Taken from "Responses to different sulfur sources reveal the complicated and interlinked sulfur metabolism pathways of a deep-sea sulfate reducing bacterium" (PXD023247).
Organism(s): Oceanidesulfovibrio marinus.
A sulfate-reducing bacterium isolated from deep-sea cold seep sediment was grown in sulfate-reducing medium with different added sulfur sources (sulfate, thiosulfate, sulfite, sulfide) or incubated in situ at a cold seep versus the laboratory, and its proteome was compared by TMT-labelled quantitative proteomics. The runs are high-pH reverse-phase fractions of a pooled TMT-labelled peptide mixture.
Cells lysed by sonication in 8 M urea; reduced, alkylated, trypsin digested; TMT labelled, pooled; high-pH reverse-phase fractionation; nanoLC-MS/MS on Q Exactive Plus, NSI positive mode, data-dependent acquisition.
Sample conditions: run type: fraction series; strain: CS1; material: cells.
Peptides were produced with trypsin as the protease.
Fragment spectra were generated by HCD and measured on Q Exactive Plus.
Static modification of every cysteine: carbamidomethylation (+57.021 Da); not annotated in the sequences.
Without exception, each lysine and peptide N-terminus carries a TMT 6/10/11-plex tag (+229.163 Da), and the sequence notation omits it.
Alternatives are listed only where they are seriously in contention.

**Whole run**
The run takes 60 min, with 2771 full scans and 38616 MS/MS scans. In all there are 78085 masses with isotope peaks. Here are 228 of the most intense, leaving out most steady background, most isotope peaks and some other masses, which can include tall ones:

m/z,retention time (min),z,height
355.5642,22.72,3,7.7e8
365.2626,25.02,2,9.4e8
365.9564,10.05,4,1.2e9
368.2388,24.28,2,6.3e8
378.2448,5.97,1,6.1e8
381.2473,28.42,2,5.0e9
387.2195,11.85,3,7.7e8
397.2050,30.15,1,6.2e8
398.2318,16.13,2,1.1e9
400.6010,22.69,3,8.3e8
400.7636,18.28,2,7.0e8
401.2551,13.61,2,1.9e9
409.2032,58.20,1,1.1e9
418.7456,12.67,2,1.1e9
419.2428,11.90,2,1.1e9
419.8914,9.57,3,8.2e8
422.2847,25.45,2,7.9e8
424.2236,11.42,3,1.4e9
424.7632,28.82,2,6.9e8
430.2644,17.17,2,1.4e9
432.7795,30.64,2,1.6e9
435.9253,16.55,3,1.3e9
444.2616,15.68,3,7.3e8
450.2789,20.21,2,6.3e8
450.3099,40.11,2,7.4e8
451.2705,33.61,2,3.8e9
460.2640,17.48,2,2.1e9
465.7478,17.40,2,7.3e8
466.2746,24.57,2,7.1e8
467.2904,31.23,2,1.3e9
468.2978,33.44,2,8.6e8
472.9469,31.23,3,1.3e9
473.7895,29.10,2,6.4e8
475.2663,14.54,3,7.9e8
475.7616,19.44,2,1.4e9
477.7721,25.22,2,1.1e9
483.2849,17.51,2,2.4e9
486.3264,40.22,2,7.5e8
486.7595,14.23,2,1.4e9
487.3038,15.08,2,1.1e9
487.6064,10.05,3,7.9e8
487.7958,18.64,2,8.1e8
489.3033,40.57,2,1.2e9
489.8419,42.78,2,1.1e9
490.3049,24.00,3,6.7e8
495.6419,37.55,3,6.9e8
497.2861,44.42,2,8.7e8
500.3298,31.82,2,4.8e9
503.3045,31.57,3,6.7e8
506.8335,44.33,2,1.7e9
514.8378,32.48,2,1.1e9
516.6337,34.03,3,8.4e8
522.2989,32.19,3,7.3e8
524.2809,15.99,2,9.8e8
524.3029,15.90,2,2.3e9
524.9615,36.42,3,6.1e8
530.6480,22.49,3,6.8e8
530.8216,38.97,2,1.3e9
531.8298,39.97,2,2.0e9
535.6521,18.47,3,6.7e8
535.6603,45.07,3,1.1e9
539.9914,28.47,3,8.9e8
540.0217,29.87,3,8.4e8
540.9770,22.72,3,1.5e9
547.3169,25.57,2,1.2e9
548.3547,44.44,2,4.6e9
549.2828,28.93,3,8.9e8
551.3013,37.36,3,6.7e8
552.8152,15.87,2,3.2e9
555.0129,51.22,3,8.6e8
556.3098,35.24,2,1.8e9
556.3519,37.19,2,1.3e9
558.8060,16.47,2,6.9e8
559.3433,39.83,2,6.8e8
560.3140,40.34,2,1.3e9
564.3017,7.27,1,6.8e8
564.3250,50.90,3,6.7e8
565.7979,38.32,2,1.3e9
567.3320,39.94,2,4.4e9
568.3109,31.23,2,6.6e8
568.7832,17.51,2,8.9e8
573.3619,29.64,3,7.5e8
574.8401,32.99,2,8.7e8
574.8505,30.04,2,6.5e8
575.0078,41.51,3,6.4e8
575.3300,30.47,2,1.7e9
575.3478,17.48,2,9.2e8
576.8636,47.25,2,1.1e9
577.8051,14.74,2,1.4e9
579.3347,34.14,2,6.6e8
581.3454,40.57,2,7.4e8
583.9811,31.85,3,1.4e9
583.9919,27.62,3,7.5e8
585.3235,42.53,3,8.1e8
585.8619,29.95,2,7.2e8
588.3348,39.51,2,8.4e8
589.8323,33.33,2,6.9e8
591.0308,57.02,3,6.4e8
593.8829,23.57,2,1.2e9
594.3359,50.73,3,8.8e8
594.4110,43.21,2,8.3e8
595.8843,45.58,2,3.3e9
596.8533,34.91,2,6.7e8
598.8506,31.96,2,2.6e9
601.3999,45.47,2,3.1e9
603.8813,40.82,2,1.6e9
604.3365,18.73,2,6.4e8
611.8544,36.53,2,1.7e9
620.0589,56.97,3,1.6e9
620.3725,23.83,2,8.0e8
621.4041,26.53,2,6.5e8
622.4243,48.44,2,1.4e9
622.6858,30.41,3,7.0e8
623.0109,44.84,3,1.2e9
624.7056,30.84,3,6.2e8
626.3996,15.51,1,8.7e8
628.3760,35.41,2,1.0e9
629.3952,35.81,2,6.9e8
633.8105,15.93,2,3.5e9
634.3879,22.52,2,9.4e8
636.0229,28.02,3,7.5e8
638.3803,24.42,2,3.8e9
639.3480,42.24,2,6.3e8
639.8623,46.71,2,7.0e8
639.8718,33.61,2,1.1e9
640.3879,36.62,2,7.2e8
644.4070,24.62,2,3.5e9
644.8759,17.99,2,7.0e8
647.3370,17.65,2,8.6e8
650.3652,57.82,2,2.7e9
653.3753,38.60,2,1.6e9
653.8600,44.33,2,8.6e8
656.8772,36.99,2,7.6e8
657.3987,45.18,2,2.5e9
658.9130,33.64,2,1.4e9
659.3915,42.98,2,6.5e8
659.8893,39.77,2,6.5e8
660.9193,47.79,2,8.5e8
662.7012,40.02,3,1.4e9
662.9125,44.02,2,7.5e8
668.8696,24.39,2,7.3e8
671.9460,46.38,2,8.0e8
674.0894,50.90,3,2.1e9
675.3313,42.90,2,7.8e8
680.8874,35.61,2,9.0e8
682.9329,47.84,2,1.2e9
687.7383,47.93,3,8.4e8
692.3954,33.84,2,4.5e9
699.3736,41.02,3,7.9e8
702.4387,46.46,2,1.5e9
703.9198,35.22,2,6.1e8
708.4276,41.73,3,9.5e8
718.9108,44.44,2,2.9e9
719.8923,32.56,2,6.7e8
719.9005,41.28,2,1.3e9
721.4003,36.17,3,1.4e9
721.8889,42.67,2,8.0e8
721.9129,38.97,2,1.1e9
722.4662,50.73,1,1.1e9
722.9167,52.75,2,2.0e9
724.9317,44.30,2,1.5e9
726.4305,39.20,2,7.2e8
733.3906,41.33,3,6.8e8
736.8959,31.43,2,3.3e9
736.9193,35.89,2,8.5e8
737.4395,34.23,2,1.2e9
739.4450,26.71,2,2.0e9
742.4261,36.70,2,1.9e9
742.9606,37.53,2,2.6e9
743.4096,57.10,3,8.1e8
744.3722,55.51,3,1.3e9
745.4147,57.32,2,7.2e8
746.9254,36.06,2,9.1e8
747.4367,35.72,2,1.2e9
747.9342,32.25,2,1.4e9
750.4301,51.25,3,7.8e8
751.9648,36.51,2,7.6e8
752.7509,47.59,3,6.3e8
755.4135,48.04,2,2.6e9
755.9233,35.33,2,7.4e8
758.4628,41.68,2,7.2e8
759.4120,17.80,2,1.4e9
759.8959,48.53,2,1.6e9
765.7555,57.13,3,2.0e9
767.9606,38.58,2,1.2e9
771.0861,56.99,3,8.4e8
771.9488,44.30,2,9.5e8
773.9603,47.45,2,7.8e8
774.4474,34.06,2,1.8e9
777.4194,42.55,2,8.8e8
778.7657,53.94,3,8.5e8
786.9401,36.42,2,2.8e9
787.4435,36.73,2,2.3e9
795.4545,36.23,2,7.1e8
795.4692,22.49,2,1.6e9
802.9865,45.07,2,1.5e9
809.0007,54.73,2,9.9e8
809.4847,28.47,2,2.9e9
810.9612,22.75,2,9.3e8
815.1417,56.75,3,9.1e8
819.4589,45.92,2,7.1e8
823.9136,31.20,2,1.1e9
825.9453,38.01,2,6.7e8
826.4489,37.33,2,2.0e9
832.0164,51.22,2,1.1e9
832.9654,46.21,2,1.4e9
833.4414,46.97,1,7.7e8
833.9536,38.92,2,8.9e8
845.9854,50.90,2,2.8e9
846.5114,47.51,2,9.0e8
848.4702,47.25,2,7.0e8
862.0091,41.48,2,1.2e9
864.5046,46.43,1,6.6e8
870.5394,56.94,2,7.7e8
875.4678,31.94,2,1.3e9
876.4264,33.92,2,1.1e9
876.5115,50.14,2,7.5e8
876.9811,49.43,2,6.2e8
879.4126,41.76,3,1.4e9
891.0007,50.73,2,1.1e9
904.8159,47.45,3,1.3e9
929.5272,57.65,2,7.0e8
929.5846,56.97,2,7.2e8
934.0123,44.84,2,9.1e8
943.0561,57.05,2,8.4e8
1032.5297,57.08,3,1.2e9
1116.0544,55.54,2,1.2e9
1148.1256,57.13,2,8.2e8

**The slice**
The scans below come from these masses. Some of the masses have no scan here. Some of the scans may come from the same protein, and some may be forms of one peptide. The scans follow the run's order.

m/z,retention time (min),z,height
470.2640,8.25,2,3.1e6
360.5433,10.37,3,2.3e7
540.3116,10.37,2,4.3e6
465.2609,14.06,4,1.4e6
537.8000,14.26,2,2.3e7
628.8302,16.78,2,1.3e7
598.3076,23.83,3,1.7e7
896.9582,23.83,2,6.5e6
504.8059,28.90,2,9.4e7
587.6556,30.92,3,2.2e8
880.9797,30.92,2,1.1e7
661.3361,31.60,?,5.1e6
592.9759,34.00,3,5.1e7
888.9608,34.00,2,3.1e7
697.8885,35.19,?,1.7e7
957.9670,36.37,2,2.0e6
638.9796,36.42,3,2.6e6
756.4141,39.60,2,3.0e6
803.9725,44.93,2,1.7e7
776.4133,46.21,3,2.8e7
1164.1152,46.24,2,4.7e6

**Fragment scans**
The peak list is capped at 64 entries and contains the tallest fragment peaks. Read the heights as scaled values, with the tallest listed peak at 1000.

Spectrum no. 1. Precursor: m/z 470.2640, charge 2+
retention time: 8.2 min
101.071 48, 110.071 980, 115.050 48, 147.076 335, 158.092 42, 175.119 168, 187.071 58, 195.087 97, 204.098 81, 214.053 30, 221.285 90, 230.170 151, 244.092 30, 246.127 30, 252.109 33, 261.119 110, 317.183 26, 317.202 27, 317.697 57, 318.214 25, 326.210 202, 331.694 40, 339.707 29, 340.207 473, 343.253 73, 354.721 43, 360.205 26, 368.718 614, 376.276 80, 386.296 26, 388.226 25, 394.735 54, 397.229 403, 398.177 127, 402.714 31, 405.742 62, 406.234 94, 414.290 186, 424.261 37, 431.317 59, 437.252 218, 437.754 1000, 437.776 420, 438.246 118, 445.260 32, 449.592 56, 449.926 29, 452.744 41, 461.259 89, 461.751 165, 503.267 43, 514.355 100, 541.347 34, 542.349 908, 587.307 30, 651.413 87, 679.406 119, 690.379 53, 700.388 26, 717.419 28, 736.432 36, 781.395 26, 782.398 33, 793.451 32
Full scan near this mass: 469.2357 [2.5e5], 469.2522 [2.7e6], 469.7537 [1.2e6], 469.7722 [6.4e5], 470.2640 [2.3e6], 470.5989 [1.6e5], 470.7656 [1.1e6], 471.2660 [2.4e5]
Proposed peptide: LAQHGGQ
Est. probability: 0.98
Ions assigned: 147.076 (y1+), 204.098 (y2+), 261.119 (y3+), 398.177 (y4+), 343.253 (b1+), 414.290 (b2+), 542.349 (b3+), 679.406 (b4+), 340.207 (b4++), 736.432 (b5+), 368.718 (b5++), 793.451 (b6+), 397.229 (b6++), 187.071 (y2-NH3+), 244.092 (y3-NH3+), 331.694 (b4-NH3++), 360.205 (b5-NH3++), 388.226 (b6-H2O++), 386.296 (a2+), 514.355 (a3+), 651.413 (a4+), 461.259 (precursor-H2O++), 461.751 (precursor-NH3++), 115.050 (internal-GG), 195.087 (internal-HG), 252.109 (internal-HGG), 101.071 (imm(Q)), 110.071 (imm(H)), 230.170 (intact tag)

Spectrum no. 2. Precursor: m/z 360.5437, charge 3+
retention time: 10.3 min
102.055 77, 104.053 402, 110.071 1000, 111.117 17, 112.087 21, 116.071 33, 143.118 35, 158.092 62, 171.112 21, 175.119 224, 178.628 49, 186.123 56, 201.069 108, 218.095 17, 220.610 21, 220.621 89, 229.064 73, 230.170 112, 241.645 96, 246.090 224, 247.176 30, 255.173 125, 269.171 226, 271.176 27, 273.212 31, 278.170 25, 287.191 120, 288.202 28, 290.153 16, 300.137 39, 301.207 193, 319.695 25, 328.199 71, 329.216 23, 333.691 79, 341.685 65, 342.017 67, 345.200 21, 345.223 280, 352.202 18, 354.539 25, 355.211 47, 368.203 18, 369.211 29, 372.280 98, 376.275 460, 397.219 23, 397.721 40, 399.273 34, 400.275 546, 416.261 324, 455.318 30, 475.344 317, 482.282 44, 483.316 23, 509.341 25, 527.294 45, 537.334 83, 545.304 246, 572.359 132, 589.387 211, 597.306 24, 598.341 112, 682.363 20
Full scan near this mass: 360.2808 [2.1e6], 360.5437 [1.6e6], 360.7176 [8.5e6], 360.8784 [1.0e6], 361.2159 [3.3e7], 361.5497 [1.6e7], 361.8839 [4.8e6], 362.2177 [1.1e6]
Proposed peptide: GPVDHGIR
Est. probability: 0.99
Ions assigned: 175.119 (y1+), 288.202 (y2+), 345.223 (y3+), 482.282 (y4+), 241.645 (y4++), 597.306 (y5+), 397.219 (y7++), 287.191 (b1+), 483.316 (b3+), 598.341 (b4+), 368.203 (b5++), 158.092 (y1-NH3+), 271.176 (y2-NH3+), 328.199 (y3-NH3+), 290.153 (y5-H2O++), 455.318 (a3+), 354.539 (precursor-H2O+++), 110.071 (imm(H)), 112.087 (imm(R-NH3)), 230.170 (intact tag)
Likely co-fragmented peptide: AVHEAGLR, charge 3, m/z 361.22; its peaks: 400.275 (b2+), 416.261 (y4+), 537.334 (b3+), 545.304 (y5+), 682.363 (y6+)

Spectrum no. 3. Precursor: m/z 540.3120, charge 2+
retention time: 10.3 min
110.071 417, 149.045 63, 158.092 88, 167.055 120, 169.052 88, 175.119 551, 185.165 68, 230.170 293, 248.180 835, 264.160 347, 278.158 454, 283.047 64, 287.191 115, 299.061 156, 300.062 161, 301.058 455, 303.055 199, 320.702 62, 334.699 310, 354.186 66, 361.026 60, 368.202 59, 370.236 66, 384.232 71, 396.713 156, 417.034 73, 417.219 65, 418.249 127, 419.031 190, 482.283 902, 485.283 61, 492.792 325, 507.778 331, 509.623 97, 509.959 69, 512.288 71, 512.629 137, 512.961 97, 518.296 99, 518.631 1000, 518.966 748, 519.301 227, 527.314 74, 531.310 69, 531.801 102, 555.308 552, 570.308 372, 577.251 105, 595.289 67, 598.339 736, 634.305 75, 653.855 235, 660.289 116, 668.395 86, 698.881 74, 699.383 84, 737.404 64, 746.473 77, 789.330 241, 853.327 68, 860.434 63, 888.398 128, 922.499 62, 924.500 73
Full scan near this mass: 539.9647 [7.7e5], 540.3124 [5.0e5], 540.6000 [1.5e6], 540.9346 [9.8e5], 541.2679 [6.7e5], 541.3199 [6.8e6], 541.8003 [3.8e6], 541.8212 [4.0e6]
Same neutral mass as scan 2, in a different charge state and at about the same time. Shared peaks include scan 2's b1+, b4+, b5++, y1+ and y4+.
Proposed peptide: GPVDHGIR
Est. probability: 0.95
Ions assigned: 175.119 (y1+), 482.283 (y4+), 287.191 (b1+), 598.339 (b4+), 368.202 (b5++), 396.713 (b6++), 158.092 (y1-NH3+), 531.310 (precursor-H2O++), 531.801 (precursor-NH3++), 110.071 (imm(H)), 230.170 (intact tag)

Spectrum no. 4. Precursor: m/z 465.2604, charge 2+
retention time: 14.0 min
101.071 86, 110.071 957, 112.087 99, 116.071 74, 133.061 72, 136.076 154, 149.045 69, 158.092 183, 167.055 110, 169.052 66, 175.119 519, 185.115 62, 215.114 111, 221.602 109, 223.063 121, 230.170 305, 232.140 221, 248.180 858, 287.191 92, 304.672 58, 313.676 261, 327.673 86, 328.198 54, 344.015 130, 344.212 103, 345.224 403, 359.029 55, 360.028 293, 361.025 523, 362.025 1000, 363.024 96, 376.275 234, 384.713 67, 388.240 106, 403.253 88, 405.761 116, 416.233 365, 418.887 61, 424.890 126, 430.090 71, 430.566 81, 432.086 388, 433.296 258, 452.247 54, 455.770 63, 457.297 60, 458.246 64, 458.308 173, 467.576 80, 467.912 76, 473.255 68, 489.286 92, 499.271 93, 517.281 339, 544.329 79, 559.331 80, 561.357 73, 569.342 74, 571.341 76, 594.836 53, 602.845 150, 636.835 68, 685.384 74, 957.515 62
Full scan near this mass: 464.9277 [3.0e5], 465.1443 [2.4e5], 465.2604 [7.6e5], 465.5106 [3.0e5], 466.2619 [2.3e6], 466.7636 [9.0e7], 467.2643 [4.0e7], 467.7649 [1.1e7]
Proposed peptide: unassigned

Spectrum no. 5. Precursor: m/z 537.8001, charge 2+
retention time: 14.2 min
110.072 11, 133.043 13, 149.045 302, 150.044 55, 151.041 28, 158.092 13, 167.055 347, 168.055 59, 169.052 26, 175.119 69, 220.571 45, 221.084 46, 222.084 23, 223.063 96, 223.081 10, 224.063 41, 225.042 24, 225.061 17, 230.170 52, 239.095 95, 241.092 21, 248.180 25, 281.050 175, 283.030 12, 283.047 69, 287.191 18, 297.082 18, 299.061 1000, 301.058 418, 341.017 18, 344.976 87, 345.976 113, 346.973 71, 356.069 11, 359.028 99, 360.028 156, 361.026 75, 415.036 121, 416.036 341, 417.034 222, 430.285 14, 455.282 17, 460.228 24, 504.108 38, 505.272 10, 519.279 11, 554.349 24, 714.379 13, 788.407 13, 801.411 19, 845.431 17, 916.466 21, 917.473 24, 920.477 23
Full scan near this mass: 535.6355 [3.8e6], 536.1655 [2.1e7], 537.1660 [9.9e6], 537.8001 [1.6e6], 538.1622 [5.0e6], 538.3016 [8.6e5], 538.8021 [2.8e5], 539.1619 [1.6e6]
Proposed peptide: GPAVCSVR
Est. probability: 0.90
Ions assigned: 175.119 (y1+), 788.407 (y7+), 287.191 (b1+), 455.282 (b3+), 554.349 (b4+), 714.379 (b5+), 801.411 (b6+), 158.092 (y1-NH3+), 133.043 (imm(C(cam))), 230.170 (intact tag)

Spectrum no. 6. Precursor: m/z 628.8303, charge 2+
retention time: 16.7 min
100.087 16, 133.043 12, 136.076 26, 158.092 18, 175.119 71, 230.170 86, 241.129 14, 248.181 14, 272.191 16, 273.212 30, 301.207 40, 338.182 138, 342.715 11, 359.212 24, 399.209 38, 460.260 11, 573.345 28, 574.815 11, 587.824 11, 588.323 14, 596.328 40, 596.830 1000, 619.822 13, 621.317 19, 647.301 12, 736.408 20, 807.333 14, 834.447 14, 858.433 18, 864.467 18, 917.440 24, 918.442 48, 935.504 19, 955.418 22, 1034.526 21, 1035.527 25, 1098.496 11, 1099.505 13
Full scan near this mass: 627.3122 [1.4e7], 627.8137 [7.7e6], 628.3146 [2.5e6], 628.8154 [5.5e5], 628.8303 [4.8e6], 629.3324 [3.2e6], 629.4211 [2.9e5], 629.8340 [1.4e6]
Proposed peptide: ETIYQAM(ox)R
Est. probability: 0.90
Ions assigned: 175.119 (y1+), 359.212 (b1+), 460.260 (b2+), 573.345 (b3+), 736.408 (b4+), 864.467 (b5+), 935.504 (b6+), 158.092 (y1-NH3+), 834.447 (y7-CH4SO+), 596.830 (precursor-CH4SO++), 619.822 (precursor-H2O++), 136.076 (imm(Y)), 230.170 (intact tag)

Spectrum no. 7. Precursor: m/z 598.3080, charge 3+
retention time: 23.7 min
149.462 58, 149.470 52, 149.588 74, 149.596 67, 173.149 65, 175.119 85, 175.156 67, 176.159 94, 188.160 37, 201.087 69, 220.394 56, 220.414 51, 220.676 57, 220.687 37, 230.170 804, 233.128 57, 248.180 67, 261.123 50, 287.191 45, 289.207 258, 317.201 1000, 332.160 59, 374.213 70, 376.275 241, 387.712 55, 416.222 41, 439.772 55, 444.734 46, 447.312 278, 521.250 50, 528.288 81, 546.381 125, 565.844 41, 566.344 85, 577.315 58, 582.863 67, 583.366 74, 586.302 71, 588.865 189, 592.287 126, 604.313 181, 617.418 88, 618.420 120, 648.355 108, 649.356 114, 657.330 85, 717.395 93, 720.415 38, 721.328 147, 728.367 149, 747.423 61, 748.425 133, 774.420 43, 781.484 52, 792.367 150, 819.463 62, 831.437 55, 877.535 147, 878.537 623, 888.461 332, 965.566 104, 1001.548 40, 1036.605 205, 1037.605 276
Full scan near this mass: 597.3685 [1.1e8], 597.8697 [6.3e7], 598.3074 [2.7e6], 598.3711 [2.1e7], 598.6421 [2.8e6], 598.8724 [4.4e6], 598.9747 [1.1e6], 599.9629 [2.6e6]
Proposed peptide: SEGTIGGGLAEAM(ox)AQR
Est. probability: 0.99
Ions assigned: 175.119 (y1+), 374.213 (y3+), 521.250 (y4+), 592.287 (y5+), 721.328 (y6+), 792.367 (y7+), 317.201 (b1+), 604.313 (b4+), 717.395 (b5+), 774.420 (b6+), 831.437 (b7+), 888.461 (b8+), 1001.548 (b9+), 528.288 (y5-CH4SO+), 657.330 (y6-CH4SO+), 728.367 (y7-CH4SO+), 586.302 (b4-H2O+), 289.207 (a1+), 230.170 (intact tag)

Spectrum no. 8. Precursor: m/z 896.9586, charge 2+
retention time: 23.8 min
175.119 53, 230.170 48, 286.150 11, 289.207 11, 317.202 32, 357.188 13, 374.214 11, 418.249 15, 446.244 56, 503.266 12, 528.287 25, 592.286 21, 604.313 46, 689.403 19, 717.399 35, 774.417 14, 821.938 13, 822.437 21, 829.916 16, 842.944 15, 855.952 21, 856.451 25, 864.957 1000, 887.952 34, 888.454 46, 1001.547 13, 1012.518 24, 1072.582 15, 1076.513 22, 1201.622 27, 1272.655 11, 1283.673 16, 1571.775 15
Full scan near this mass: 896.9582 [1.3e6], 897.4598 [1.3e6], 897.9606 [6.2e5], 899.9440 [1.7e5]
The same neutral mass as scan 7, at another charge and at about the same time. Shared peaks include scan 7's b4+, b5+, b6+, b8+, b9+, y1+, y3+ and y5+.
Proposed peptide: SEGTIGGGLAEAM(ox)AQR
Est. probability: 0.99
Ions assigned: 175.119 (y1+), 374.214 (y3+), 592.286 (y5+), 1076.513 (y11+), 317.202 (b1+), 446.244 (b2+), 503.266 (b3+), 604.313 (b4+), 717.399 (b5+), 774.417 (b6+), 888.454 (b8+), 1001.547 (b9+), 1072.582 (b10+), 1201.622 (b11+), 1272.655 (b12+), 286.150 (y2-NH3+), 357.188 (y3-NH3+), 528.287 (y5-CH4SO+), 1012.518 (y11-CH4SO+), 1283.673 (y14-CH4SO+), 289.207 (a1+), 418.249 (a2+), 689.403 (a5+), 864.957 (precursor-CH4SO++), 887.952 (precursor-H2O++), 230.170 (intact tag)

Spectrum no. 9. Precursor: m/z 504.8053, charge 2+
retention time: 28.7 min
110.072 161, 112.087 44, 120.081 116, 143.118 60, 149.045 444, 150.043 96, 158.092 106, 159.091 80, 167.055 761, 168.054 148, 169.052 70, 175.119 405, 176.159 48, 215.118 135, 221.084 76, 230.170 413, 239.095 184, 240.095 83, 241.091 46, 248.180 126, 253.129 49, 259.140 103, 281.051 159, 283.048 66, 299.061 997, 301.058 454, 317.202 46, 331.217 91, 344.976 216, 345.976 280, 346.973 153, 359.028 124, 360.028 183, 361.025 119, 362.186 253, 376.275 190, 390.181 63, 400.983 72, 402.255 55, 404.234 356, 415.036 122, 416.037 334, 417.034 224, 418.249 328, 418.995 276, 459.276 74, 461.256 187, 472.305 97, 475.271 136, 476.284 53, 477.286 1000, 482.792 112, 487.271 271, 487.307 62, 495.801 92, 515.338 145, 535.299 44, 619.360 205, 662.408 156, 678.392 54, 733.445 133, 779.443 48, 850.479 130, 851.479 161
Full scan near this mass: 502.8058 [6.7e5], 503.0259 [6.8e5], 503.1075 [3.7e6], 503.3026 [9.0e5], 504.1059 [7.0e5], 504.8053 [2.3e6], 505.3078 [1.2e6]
Proposed peptide: TALFATR
Est. probability: 0.90
Ions assigned: 175.119 (y1+), 678.392 (y6+), 331.217 (b1+), 402.255 (b2+), 515.338 (b3+), 662.408 (b4+), 733.445 (b5+), 158.092 (y1-NH3+), 259.140 (y2-NH3+), 495.801 (precursor-H2O++), 112.087 (imm(R-NH3)), 120.081 (imm(F)), 230.170 (intact tag)

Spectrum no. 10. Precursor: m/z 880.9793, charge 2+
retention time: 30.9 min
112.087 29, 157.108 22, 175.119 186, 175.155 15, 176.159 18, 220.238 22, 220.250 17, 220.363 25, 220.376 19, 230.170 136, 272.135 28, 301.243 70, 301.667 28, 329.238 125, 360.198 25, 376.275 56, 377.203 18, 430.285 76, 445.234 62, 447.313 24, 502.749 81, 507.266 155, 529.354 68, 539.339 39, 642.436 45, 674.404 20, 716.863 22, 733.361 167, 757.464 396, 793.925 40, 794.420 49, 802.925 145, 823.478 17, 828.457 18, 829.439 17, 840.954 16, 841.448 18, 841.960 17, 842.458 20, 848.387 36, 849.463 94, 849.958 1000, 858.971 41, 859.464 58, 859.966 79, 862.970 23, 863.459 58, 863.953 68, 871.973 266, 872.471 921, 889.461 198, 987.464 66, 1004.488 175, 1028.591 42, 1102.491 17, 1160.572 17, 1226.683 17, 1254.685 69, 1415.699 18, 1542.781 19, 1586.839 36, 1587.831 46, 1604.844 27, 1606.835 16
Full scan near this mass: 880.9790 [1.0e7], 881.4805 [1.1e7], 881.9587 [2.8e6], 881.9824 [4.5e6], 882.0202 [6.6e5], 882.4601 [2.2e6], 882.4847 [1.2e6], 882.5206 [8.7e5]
Proposed peptide: VTVLDDRPEFANR
Est. probability: 0.99
Ions assigned: 175.119 (y1+), 360.198 (y3+), 507.266 (y4+), 733.361 (y6+), 889.461 (y7+), 445.234 (y7++), 1004.488 (y8+), 502.749 (y8++), 716.863 (y12++), 329.238 (b1+), 430.285 (b2+), 529.354 (b3+), 642.436 (b4+), 757.464 (b5+), 1028.591 (b7+), 1254.685 (b9+), 1586.839 (b12+), 793.925 (b12++), 157.108 (y1-H2O+), 272.135 (y2-NH3+), 987.464 (y8-NH3+), 1102.491 (y9-NH3+), 1415.699 (y12-NH3+), 301.243 (a1+), 1226.683 (a9+), 871.973 (precursor-H2O++), 872.471 (precursor-NH3++), 112.087 (imm(R-NH3)), 230.170 (intact tag), 794.420 (b12++ M+1), 1587.831 (b12+ M+1)

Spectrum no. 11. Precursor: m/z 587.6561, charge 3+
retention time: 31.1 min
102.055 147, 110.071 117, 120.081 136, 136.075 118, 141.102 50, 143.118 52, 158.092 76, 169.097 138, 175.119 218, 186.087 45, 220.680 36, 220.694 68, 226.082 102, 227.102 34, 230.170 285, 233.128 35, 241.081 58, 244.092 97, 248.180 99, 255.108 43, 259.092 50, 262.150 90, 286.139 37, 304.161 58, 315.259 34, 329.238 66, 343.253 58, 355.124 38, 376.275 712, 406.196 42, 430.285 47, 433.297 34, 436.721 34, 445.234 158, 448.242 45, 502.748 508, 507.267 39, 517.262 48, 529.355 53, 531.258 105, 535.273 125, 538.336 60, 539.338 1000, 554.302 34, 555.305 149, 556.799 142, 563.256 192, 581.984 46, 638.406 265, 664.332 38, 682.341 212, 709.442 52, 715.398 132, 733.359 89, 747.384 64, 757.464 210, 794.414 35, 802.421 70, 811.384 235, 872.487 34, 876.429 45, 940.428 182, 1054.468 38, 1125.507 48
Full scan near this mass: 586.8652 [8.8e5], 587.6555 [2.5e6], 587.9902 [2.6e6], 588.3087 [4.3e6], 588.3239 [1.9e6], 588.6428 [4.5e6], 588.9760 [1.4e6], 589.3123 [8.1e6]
Same neutral mass as scan 10, in a different charge state and at about the same time. Shared peaks include scan 10's b2+, b3+, b5+, y1+, y4+, y6+, y7++ and y8++.
Proposed peptide: VTVLDDRPEFANR
Est. probability: 0.99
Ions assigned: 175.119 (y1+), 507.267 (y4+), 733.359 (y6+), 445.234 (y7++), 502.748 (y8++), 329.238 (b1+), 430.285 (b2+), 529.355 (b3+), 757.464 (b5+), 872.487 (b6+), 158.092 (y1-NH3+), 436.721 (y7-NH3++), 581.984 (precursor-NH3+++), 102.055 (imm(E)), 120.081 (imm(F)), 230.170 (intact tag)
Likely co-fragmented peptide: M(ox)ASFEENAVYK, charge 3, m/z 588.31; its peaks: 376.275 (y1+), 448.242 (b2+), 535.273 (b3+), 539.338 (y2+), 638.406 (y3+), 682.341 (b4+), 709.442 (y4+), 811.384 (b5+), 940.428 (b6+), 1054.468 (b7+), 1125.507 (b8+)

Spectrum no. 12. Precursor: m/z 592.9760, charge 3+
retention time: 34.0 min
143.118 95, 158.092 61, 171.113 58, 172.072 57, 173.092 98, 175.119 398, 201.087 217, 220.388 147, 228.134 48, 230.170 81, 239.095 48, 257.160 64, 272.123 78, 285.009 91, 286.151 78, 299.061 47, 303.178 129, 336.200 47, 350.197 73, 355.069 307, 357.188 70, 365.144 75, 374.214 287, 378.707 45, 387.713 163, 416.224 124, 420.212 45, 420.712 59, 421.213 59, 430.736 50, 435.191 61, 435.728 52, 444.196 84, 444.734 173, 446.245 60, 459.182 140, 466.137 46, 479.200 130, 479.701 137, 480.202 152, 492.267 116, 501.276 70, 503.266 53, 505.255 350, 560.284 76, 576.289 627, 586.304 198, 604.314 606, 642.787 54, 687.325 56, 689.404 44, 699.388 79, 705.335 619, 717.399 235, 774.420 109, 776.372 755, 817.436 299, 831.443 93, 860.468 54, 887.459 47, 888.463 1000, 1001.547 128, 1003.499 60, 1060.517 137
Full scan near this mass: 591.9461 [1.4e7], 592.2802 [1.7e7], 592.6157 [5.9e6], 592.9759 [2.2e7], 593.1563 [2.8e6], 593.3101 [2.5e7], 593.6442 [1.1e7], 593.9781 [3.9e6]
Compared with scan 7, this peptide measures about 16.00 Da lighter. The peaks in common include that scan's b4+, b5+, b6+, b7+, b8+, b9+, y1+ and y3+. Shifted by that mass: that scan's y4+ to 505.255, y5+ to 576.289, y6+ to 705.335, y7+ to 776.372.
Proposed peptide: SEGTIGGGLAEAMAQR
Est. probability: 0.99
Ions assigned: 175.119 (y1+), 303.178 (y2+), 374.214 (y3+), 505.255 (y4+), 576.289 (y5+), 705.335 (y6+), 776.372 (y7+), 1003.499 (y10+), 1060.517 (y11+), 446.245 (b2+), 503.266 (b3+), 604.314 (b4+), 717.399 (b5+), 774.420 (b6+), 831.443 (b7+), 888.463 (b8+), 1001.547 (b9+), 158.092 (y1-NH3+), 286.151 (y2-NH3+), 357.188 (y3-NH3+), 687.325 (y6-H2O+), 586.304 (b4-H2O+), 699.388 (b5-H2O+), 689.404 (a5+), 860.468 (a8+), 143.118 (internal-IG-CO), 171.113 (internal-IG), 172.072 (internal-GGG), 173.092 (internal-AE-CO), 201.087 (internal-AE), 228.134 (internal-IGG), 272.123 (internal-AEA), 230.170 (intact tag)

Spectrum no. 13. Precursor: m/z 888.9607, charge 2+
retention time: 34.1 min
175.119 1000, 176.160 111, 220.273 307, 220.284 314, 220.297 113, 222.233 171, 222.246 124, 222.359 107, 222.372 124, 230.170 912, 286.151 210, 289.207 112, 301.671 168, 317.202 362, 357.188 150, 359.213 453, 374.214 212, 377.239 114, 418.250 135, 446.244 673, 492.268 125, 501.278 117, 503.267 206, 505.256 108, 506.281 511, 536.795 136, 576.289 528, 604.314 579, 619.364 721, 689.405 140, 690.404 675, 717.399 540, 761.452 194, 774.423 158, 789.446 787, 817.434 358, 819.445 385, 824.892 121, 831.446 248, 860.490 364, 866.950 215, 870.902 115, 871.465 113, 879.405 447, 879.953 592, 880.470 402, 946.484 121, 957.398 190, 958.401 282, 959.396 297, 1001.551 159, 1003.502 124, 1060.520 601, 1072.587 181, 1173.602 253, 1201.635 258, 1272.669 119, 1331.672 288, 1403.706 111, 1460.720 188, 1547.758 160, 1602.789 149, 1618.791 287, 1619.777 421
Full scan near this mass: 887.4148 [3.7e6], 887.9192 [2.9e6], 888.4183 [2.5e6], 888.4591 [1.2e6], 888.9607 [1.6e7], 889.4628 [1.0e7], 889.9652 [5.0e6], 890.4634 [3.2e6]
The same neutral mass as scan 12, in a different charge state and at about the same time. Recurring here: scan 12's b7+, b9+, y1+, y3+, y4+, y5+, y10+ and y11+.
Proposed peptide: SEGTIGGGLAEAMAQR
Est. probability: 0.99
Ions assigned: 175.119 (y1+), 374.214 (y3+), 505.256 (y4+), 576.289 (y5+), 946.484 (y9+), 1003.502 (y10+), 1060.520 (y11+), 1173.602 (y12+), 1331.672 (y14+), 1460.720 (y15+), 317.202 (b1+), 446.244 (b2+), 503.267 (b3+), 604.314 (b4+), 717.399 (b5+), 774.423 (b6+), 831.446 (b7+), 1001.551 (b9+), 1072.587 (b10+), 1201.635 (b11+), 1272.669 (b12+), 1403.706 (b13+), 1602.789 (b15+), 286.151 (y2-NH3+), 357.188 (y3-NH3+), 289.207 (a1+), 418.250 (a2+), 689.405 (a5+), 879.953 (precursor-H2O++), 230.170 (intact tag)

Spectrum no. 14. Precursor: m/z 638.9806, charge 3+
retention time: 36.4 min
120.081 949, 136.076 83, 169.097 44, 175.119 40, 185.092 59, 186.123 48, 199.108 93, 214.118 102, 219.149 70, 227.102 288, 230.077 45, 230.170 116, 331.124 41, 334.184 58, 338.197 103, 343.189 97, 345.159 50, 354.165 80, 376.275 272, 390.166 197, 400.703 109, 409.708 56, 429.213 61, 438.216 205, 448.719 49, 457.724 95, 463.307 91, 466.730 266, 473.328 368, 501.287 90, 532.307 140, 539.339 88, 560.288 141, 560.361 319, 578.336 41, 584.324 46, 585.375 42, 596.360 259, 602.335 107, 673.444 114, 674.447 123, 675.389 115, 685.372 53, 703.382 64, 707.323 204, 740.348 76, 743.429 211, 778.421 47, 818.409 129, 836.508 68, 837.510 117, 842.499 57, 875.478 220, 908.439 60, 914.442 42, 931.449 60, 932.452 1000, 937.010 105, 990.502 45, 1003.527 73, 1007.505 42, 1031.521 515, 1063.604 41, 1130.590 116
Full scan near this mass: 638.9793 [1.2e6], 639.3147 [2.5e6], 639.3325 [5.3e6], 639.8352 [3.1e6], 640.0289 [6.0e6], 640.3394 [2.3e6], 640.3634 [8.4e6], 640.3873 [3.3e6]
Proposed peptide: GGTDM(ox)FADPSFQLGAR
Est. probability: 0.90
Ions assigned: 175.119 (y1+), 778.421 (y7+), 875.478 (y8+), 990.502 (y9+), 560.288 (b4+), 707.323 (b5+), 120.081 (imm(F)), 230.170 (intact tag)

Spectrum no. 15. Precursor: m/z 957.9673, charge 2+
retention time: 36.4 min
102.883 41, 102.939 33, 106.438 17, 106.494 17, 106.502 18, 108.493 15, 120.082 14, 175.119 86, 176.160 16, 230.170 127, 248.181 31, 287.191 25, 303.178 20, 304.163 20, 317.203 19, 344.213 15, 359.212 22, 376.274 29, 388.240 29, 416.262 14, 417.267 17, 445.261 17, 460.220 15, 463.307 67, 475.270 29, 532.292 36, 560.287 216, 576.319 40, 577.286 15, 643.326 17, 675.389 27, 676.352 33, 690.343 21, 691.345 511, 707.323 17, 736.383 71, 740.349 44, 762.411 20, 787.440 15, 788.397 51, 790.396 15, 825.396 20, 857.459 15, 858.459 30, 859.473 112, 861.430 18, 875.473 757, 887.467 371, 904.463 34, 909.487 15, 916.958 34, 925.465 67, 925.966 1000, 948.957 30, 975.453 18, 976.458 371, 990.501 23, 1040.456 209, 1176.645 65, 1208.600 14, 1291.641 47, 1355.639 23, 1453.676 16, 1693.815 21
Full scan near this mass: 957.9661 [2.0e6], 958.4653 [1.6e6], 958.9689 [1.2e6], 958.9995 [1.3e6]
The same neutral mass as scan 14, in a different charge state and at about the same time. Shared peaks include that scan's b4+, b5+, y1+, y8+ and y9+.
Proposed peptide: GGTDM(ox)FADPSFQLGAR
Est. probability: 0.99
Ions assigned: 175.119 (y1+), 303.178 (y3+), 416.262 (y4+), 875.473 (y8+), 990.501 (y9+), 1208.600 (y11+), 1355.639 (y12+), 287.191 (b1+), 344.213 (b2+), 445.261 (b3+), 560.287 (b4+), 707.323 (b5+), 1040.456 (b8+), 857.459 (y8-H2O+), 1291.641 (y12-CH4SO+), 643.326 (b5-CH4SO+), 790.396 (b6-CH4SO+), 861.430 (b7-CH4SO+), 976.458 (b8-CH4SO+), 417.267 (a3+), 532.292 (a4+), 925.966 (precursor-CH4SO++), 948.957 (precursor-H2O++), 460.220 (internal-PSFQ), 120.082 (imm(F)), 230.170 (intact tag)

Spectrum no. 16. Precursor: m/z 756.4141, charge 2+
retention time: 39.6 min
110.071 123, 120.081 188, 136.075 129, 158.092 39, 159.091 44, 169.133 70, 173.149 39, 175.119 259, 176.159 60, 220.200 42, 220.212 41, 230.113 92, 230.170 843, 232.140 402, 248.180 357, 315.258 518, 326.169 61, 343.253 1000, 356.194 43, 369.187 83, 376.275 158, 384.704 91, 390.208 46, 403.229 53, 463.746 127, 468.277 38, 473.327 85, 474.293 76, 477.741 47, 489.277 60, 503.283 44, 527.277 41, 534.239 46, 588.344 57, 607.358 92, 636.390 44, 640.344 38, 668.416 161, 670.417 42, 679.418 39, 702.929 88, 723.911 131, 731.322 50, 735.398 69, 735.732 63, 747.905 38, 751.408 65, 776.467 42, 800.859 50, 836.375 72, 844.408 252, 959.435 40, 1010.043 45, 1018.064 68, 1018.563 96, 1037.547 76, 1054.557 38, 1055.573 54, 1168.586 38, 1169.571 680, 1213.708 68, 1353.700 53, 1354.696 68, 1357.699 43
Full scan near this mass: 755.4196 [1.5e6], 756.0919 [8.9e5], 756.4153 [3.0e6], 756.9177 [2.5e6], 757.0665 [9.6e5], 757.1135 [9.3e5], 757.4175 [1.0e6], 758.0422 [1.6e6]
Proposed peptide: IPLDIGAGCPNR
Est. probability: 0.85
Ions assigned: 175.119 (y1+), 731.322 (y7+), 844.408 (y8+), 959.435 (y9+), 1169.571 (y11+), 343.253 (b1+), 668.416 (b4+), 158.092 (y1-NH3+), 369.187 (y3-NH3+), 315.258 (a1+), 747.905 (precursor-NH3++), 326.169 (internal-PLD), 230.170 (intact tag)

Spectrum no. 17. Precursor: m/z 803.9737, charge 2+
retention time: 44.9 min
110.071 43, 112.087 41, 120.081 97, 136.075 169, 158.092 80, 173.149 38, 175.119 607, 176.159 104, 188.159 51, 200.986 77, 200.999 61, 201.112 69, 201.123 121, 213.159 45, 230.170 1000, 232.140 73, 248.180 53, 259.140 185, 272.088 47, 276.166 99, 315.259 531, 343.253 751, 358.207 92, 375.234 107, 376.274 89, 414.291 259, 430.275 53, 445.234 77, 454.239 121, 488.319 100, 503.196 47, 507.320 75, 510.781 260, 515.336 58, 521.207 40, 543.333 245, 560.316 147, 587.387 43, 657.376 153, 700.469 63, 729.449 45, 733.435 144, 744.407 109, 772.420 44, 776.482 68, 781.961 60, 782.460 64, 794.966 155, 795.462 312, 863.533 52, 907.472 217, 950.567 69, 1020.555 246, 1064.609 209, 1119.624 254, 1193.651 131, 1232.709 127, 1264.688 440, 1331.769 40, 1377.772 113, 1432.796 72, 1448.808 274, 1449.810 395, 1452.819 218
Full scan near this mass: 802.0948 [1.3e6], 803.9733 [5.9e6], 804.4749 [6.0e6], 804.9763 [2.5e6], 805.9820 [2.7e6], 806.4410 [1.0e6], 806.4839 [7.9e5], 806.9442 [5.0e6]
Proposed peptide: IAENSYLVIVTR
Est. probability: 0.99
Ions assigned: 175.119 (y1+), 276.166 (y2+), 375.234 (y3+), 488.319 (y4+), 587.387 (y5+), 700.469 (y6+), 863.533 (y7+), 950.567 (y8+), 1064.609 (y9+), 1193.651 (y10+), 1264.688 (y11+), 343.253 (b1+), 414.291 (b2+), 543.333 (b3+), 657.376 (b4+), 744.407 (b5+), 907.472 (b6+), 1020.555 (b7+), 1119.624 (b8+), 1232.709 (b9+), 1331.769 (b10+), 158.092 (y1-NH3+), 259.140 (y2-NH3+), 358.207 (y3-NH3+), 315.259 (a1+), 515.336 (a3+), 794.966 (precursor-H2O++), 795.462 (precursor-NH3++), 201.123 (internal-VT), 213.159 (internal-LV), 112.087 (imm(R-NH3)), 136.075 (imm(Y)), 230.170 (intact tag)

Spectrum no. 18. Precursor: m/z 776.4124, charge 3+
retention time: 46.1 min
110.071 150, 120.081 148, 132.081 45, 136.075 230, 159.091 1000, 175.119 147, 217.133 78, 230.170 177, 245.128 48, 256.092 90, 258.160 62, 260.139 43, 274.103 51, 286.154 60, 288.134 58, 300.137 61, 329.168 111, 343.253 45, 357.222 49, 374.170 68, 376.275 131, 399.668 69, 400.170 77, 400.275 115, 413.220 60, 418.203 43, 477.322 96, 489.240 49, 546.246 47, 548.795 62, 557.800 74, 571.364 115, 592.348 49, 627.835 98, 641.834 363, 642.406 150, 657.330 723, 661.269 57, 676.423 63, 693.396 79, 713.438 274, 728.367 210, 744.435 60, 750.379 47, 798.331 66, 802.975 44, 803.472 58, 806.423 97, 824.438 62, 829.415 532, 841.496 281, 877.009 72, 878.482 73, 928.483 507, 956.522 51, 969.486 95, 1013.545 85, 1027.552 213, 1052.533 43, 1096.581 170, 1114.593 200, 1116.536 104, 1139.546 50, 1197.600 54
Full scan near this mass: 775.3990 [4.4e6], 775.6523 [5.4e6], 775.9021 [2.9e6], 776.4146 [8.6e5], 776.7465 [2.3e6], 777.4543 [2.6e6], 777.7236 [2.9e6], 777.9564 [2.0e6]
Proposed peptide: ILDAAQN(deam)GTWVVTAPAAGGER
Est. probability: 0.99
Ions assigned: 175.119 (y1+), 418.203 (y4+), 489.240 (y5+), 657.330 (y7+), 329.168 (y7++), 728.367 (y8+), 829.415 (y9+), 928.483 (y10+), 1027.552 (y11+), 343.253 (b1+), 571.364 (b3+), 642.406 (b4+), 713.438 (b5+), 841.496 (b6+), 956.522 (b7+), 1013.545 (b8+), 1114.593 (b9+), 286.154 (y2-H2O+), 1096.581 (b9-H2O+), 256.092 (internal-N(deam)GT-H2O), 260.139 (internal-TW-CO), 274.103 (internal-N(deam)GT), 288.134 (internal-TW), 159.091 (imm(W)), 230.170 (intact tag)

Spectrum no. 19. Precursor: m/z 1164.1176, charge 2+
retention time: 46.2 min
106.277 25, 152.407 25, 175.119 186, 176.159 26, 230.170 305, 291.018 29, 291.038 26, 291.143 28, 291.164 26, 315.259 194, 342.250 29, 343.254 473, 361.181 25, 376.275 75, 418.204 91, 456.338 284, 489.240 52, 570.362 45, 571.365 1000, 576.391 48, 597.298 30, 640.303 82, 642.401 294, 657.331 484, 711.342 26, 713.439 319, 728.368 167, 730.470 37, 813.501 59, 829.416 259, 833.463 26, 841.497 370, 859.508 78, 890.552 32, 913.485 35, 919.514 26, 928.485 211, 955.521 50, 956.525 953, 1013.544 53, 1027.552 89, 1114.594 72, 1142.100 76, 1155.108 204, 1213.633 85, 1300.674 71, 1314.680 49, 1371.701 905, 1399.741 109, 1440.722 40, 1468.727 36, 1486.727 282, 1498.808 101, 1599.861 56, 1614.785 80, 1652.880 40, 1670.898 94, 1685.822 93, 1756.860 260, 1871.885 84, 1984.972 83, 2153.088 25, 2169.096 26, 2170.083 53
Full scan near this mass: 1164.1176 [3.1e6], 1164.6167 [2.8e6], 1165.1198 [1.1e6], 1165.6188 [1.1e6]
Same neutral mass as scan 18, at another charge and at about the same time. Shared peaks include that scan's y1+, y4+, y5+, y7+, y8+, y9+, y10+ and y11+.
Proposed peptide: ILDAAQN(deam)GTWVVTAPAAGGER
Est. probability: 0.99
Ions assigned: 175.119 (y1+), 361.181 (y3+), 418.204 (y4+), 489.240 (y5+), 657.331 (y7+), 728.368 (y8+), 829.416 (y9+), 928.485 (y10+), 1027.552 (y11+), 1213.633 (y12+), 1314.680 (y13+), 1371.701 (y14+), 1486.727 (y15+), 1614.785 (y16+), 1685.822 (y17+), 1756.860 (y18+), 1871.885 (y19+), 1984.972 (y20+), 343.254 (b1+), 456.338 (b2+), 571.365 (b3+), 642.401 (b4+), 713.439 (b5+), 841.497 (b6+), 956.525 (b7+), 1013.544 (b8+), 1114.594 (b9+), 1300.674 (b10+), 1399.741 (b11+), 1498.808 (b12+), 1599.861 (b13+), 1670.898 (b14+), 2153.088 (b20+), 640.303 (y7-NH3+), 711.342 (y8-NH3+), 1468.727 (y15-H2O+), 1652.880 (b14-H2O+), 315.259 (a1+), 813.501 (a6+), 1155.108 (precursor-H2O++), 230.170 (intact tag)

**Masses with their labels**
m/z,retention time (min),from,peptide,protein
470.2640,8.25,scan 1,LAQHGGQ,DUF3089 domain-containing protein (A0ABX6NFK3)
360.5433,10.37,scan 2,GPVDHGIR,Glycosyl transferase family 28 C-terminal domain-containing protein (A0A6P1ZHE2)
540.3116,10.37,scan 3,GPVDHGIR,Glycosyl transferase family 28 C-terminal domain-containing protein (A0A6P1ZHE2)
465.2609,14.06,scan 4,not assigned,-
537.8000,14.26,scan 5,GPAVCSVR,Glycosyl transferase family 28 C-terminal domain-containing protein (A0A6P1ZHE2)
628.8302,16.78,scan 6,ETIYQAM(ox)R,XdhC family protein (A0A6P1ZHF5)
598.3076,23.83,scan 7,SEGTIGGGLAEAM(ox)AQR,XdhC family protein (A0A6P1ZHF5)
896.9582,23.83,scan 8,SEGTIGGGLAEAM(ox)AQR,XdhC family protein (A0A6P1ZHF5)
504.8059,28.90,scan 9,TALFATR,XdhC family protein (A0A6P1ZHF5)
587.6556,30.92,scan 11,VTVLDDRPEFANR,XdhC family protein (A0A6P1ZHF5)
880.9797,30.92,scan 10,VTVLDDRPEFANR,XdhC family protein (A0A6P1ZHF5)
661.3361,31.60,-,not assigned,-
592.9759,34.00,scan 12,SEGTIGGGLAEAMAQR,XdhC family protein (A0A6P1ZHF5)
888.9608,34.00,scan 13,SEGTIGGGLAEAMAQR,XdhC family protein (A0A6P1ZHF5)
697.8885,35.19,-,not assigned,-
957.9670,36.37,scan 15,GGTDM(ox)FADPSFQLGAR,DUF3089 domain-containing protein (A0ABX6NFK3)
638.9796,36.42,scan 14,GGTDM(ox)FADPSFQLGAR,DUF3089 domain-containing protein (A0ABX6NFK3)
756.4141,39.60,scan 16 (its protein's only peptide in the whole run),IPLDIGAGCPNR,TIGR01212 family radical SAM protein (A0A6P1ZNG7) (rests on one peptide)
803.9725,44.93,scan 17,IAENSYLVIVTR,XdhC family protein (A0A6P1ZHF5)
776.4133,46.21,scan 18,ILDAAQN(deam)GTWVVTAPAAGGER,XdhC family protein (A0A6P1ZHF5)
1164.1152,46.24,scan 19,ILDAAQN(deam)GTWVVTAPAAGGER,XdhC family protein (A0A6P1ZHF5)

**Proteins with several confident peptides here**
- Scans 1, 14 and 15: 2 peptides of DUF3089 domain-containing protein (E8L03_10745, A0ABX6NFK3). These scans cover residues 91-106 and 309-315 of its 315 residues.
- Scans 2, 3 and 5: 2 peptides of Glycosyl transferase family 28 C-terminal domain-containing protein (DQK91_08390, A0A6P1ZHE2). These scans cover residues 131-138 and 375-382 of its 404 residues.
- Scans 6, 7, 8, 9, 10, 11, 12, 13, 17, 18 and 19: 6 peptides of XdhC family protein (DQK91_11385, A0A6P1ZHF5). These scans cover residues 66-81, 147-153, 190-210, 245-257, 286-297 and 327-334 of its 378 residues.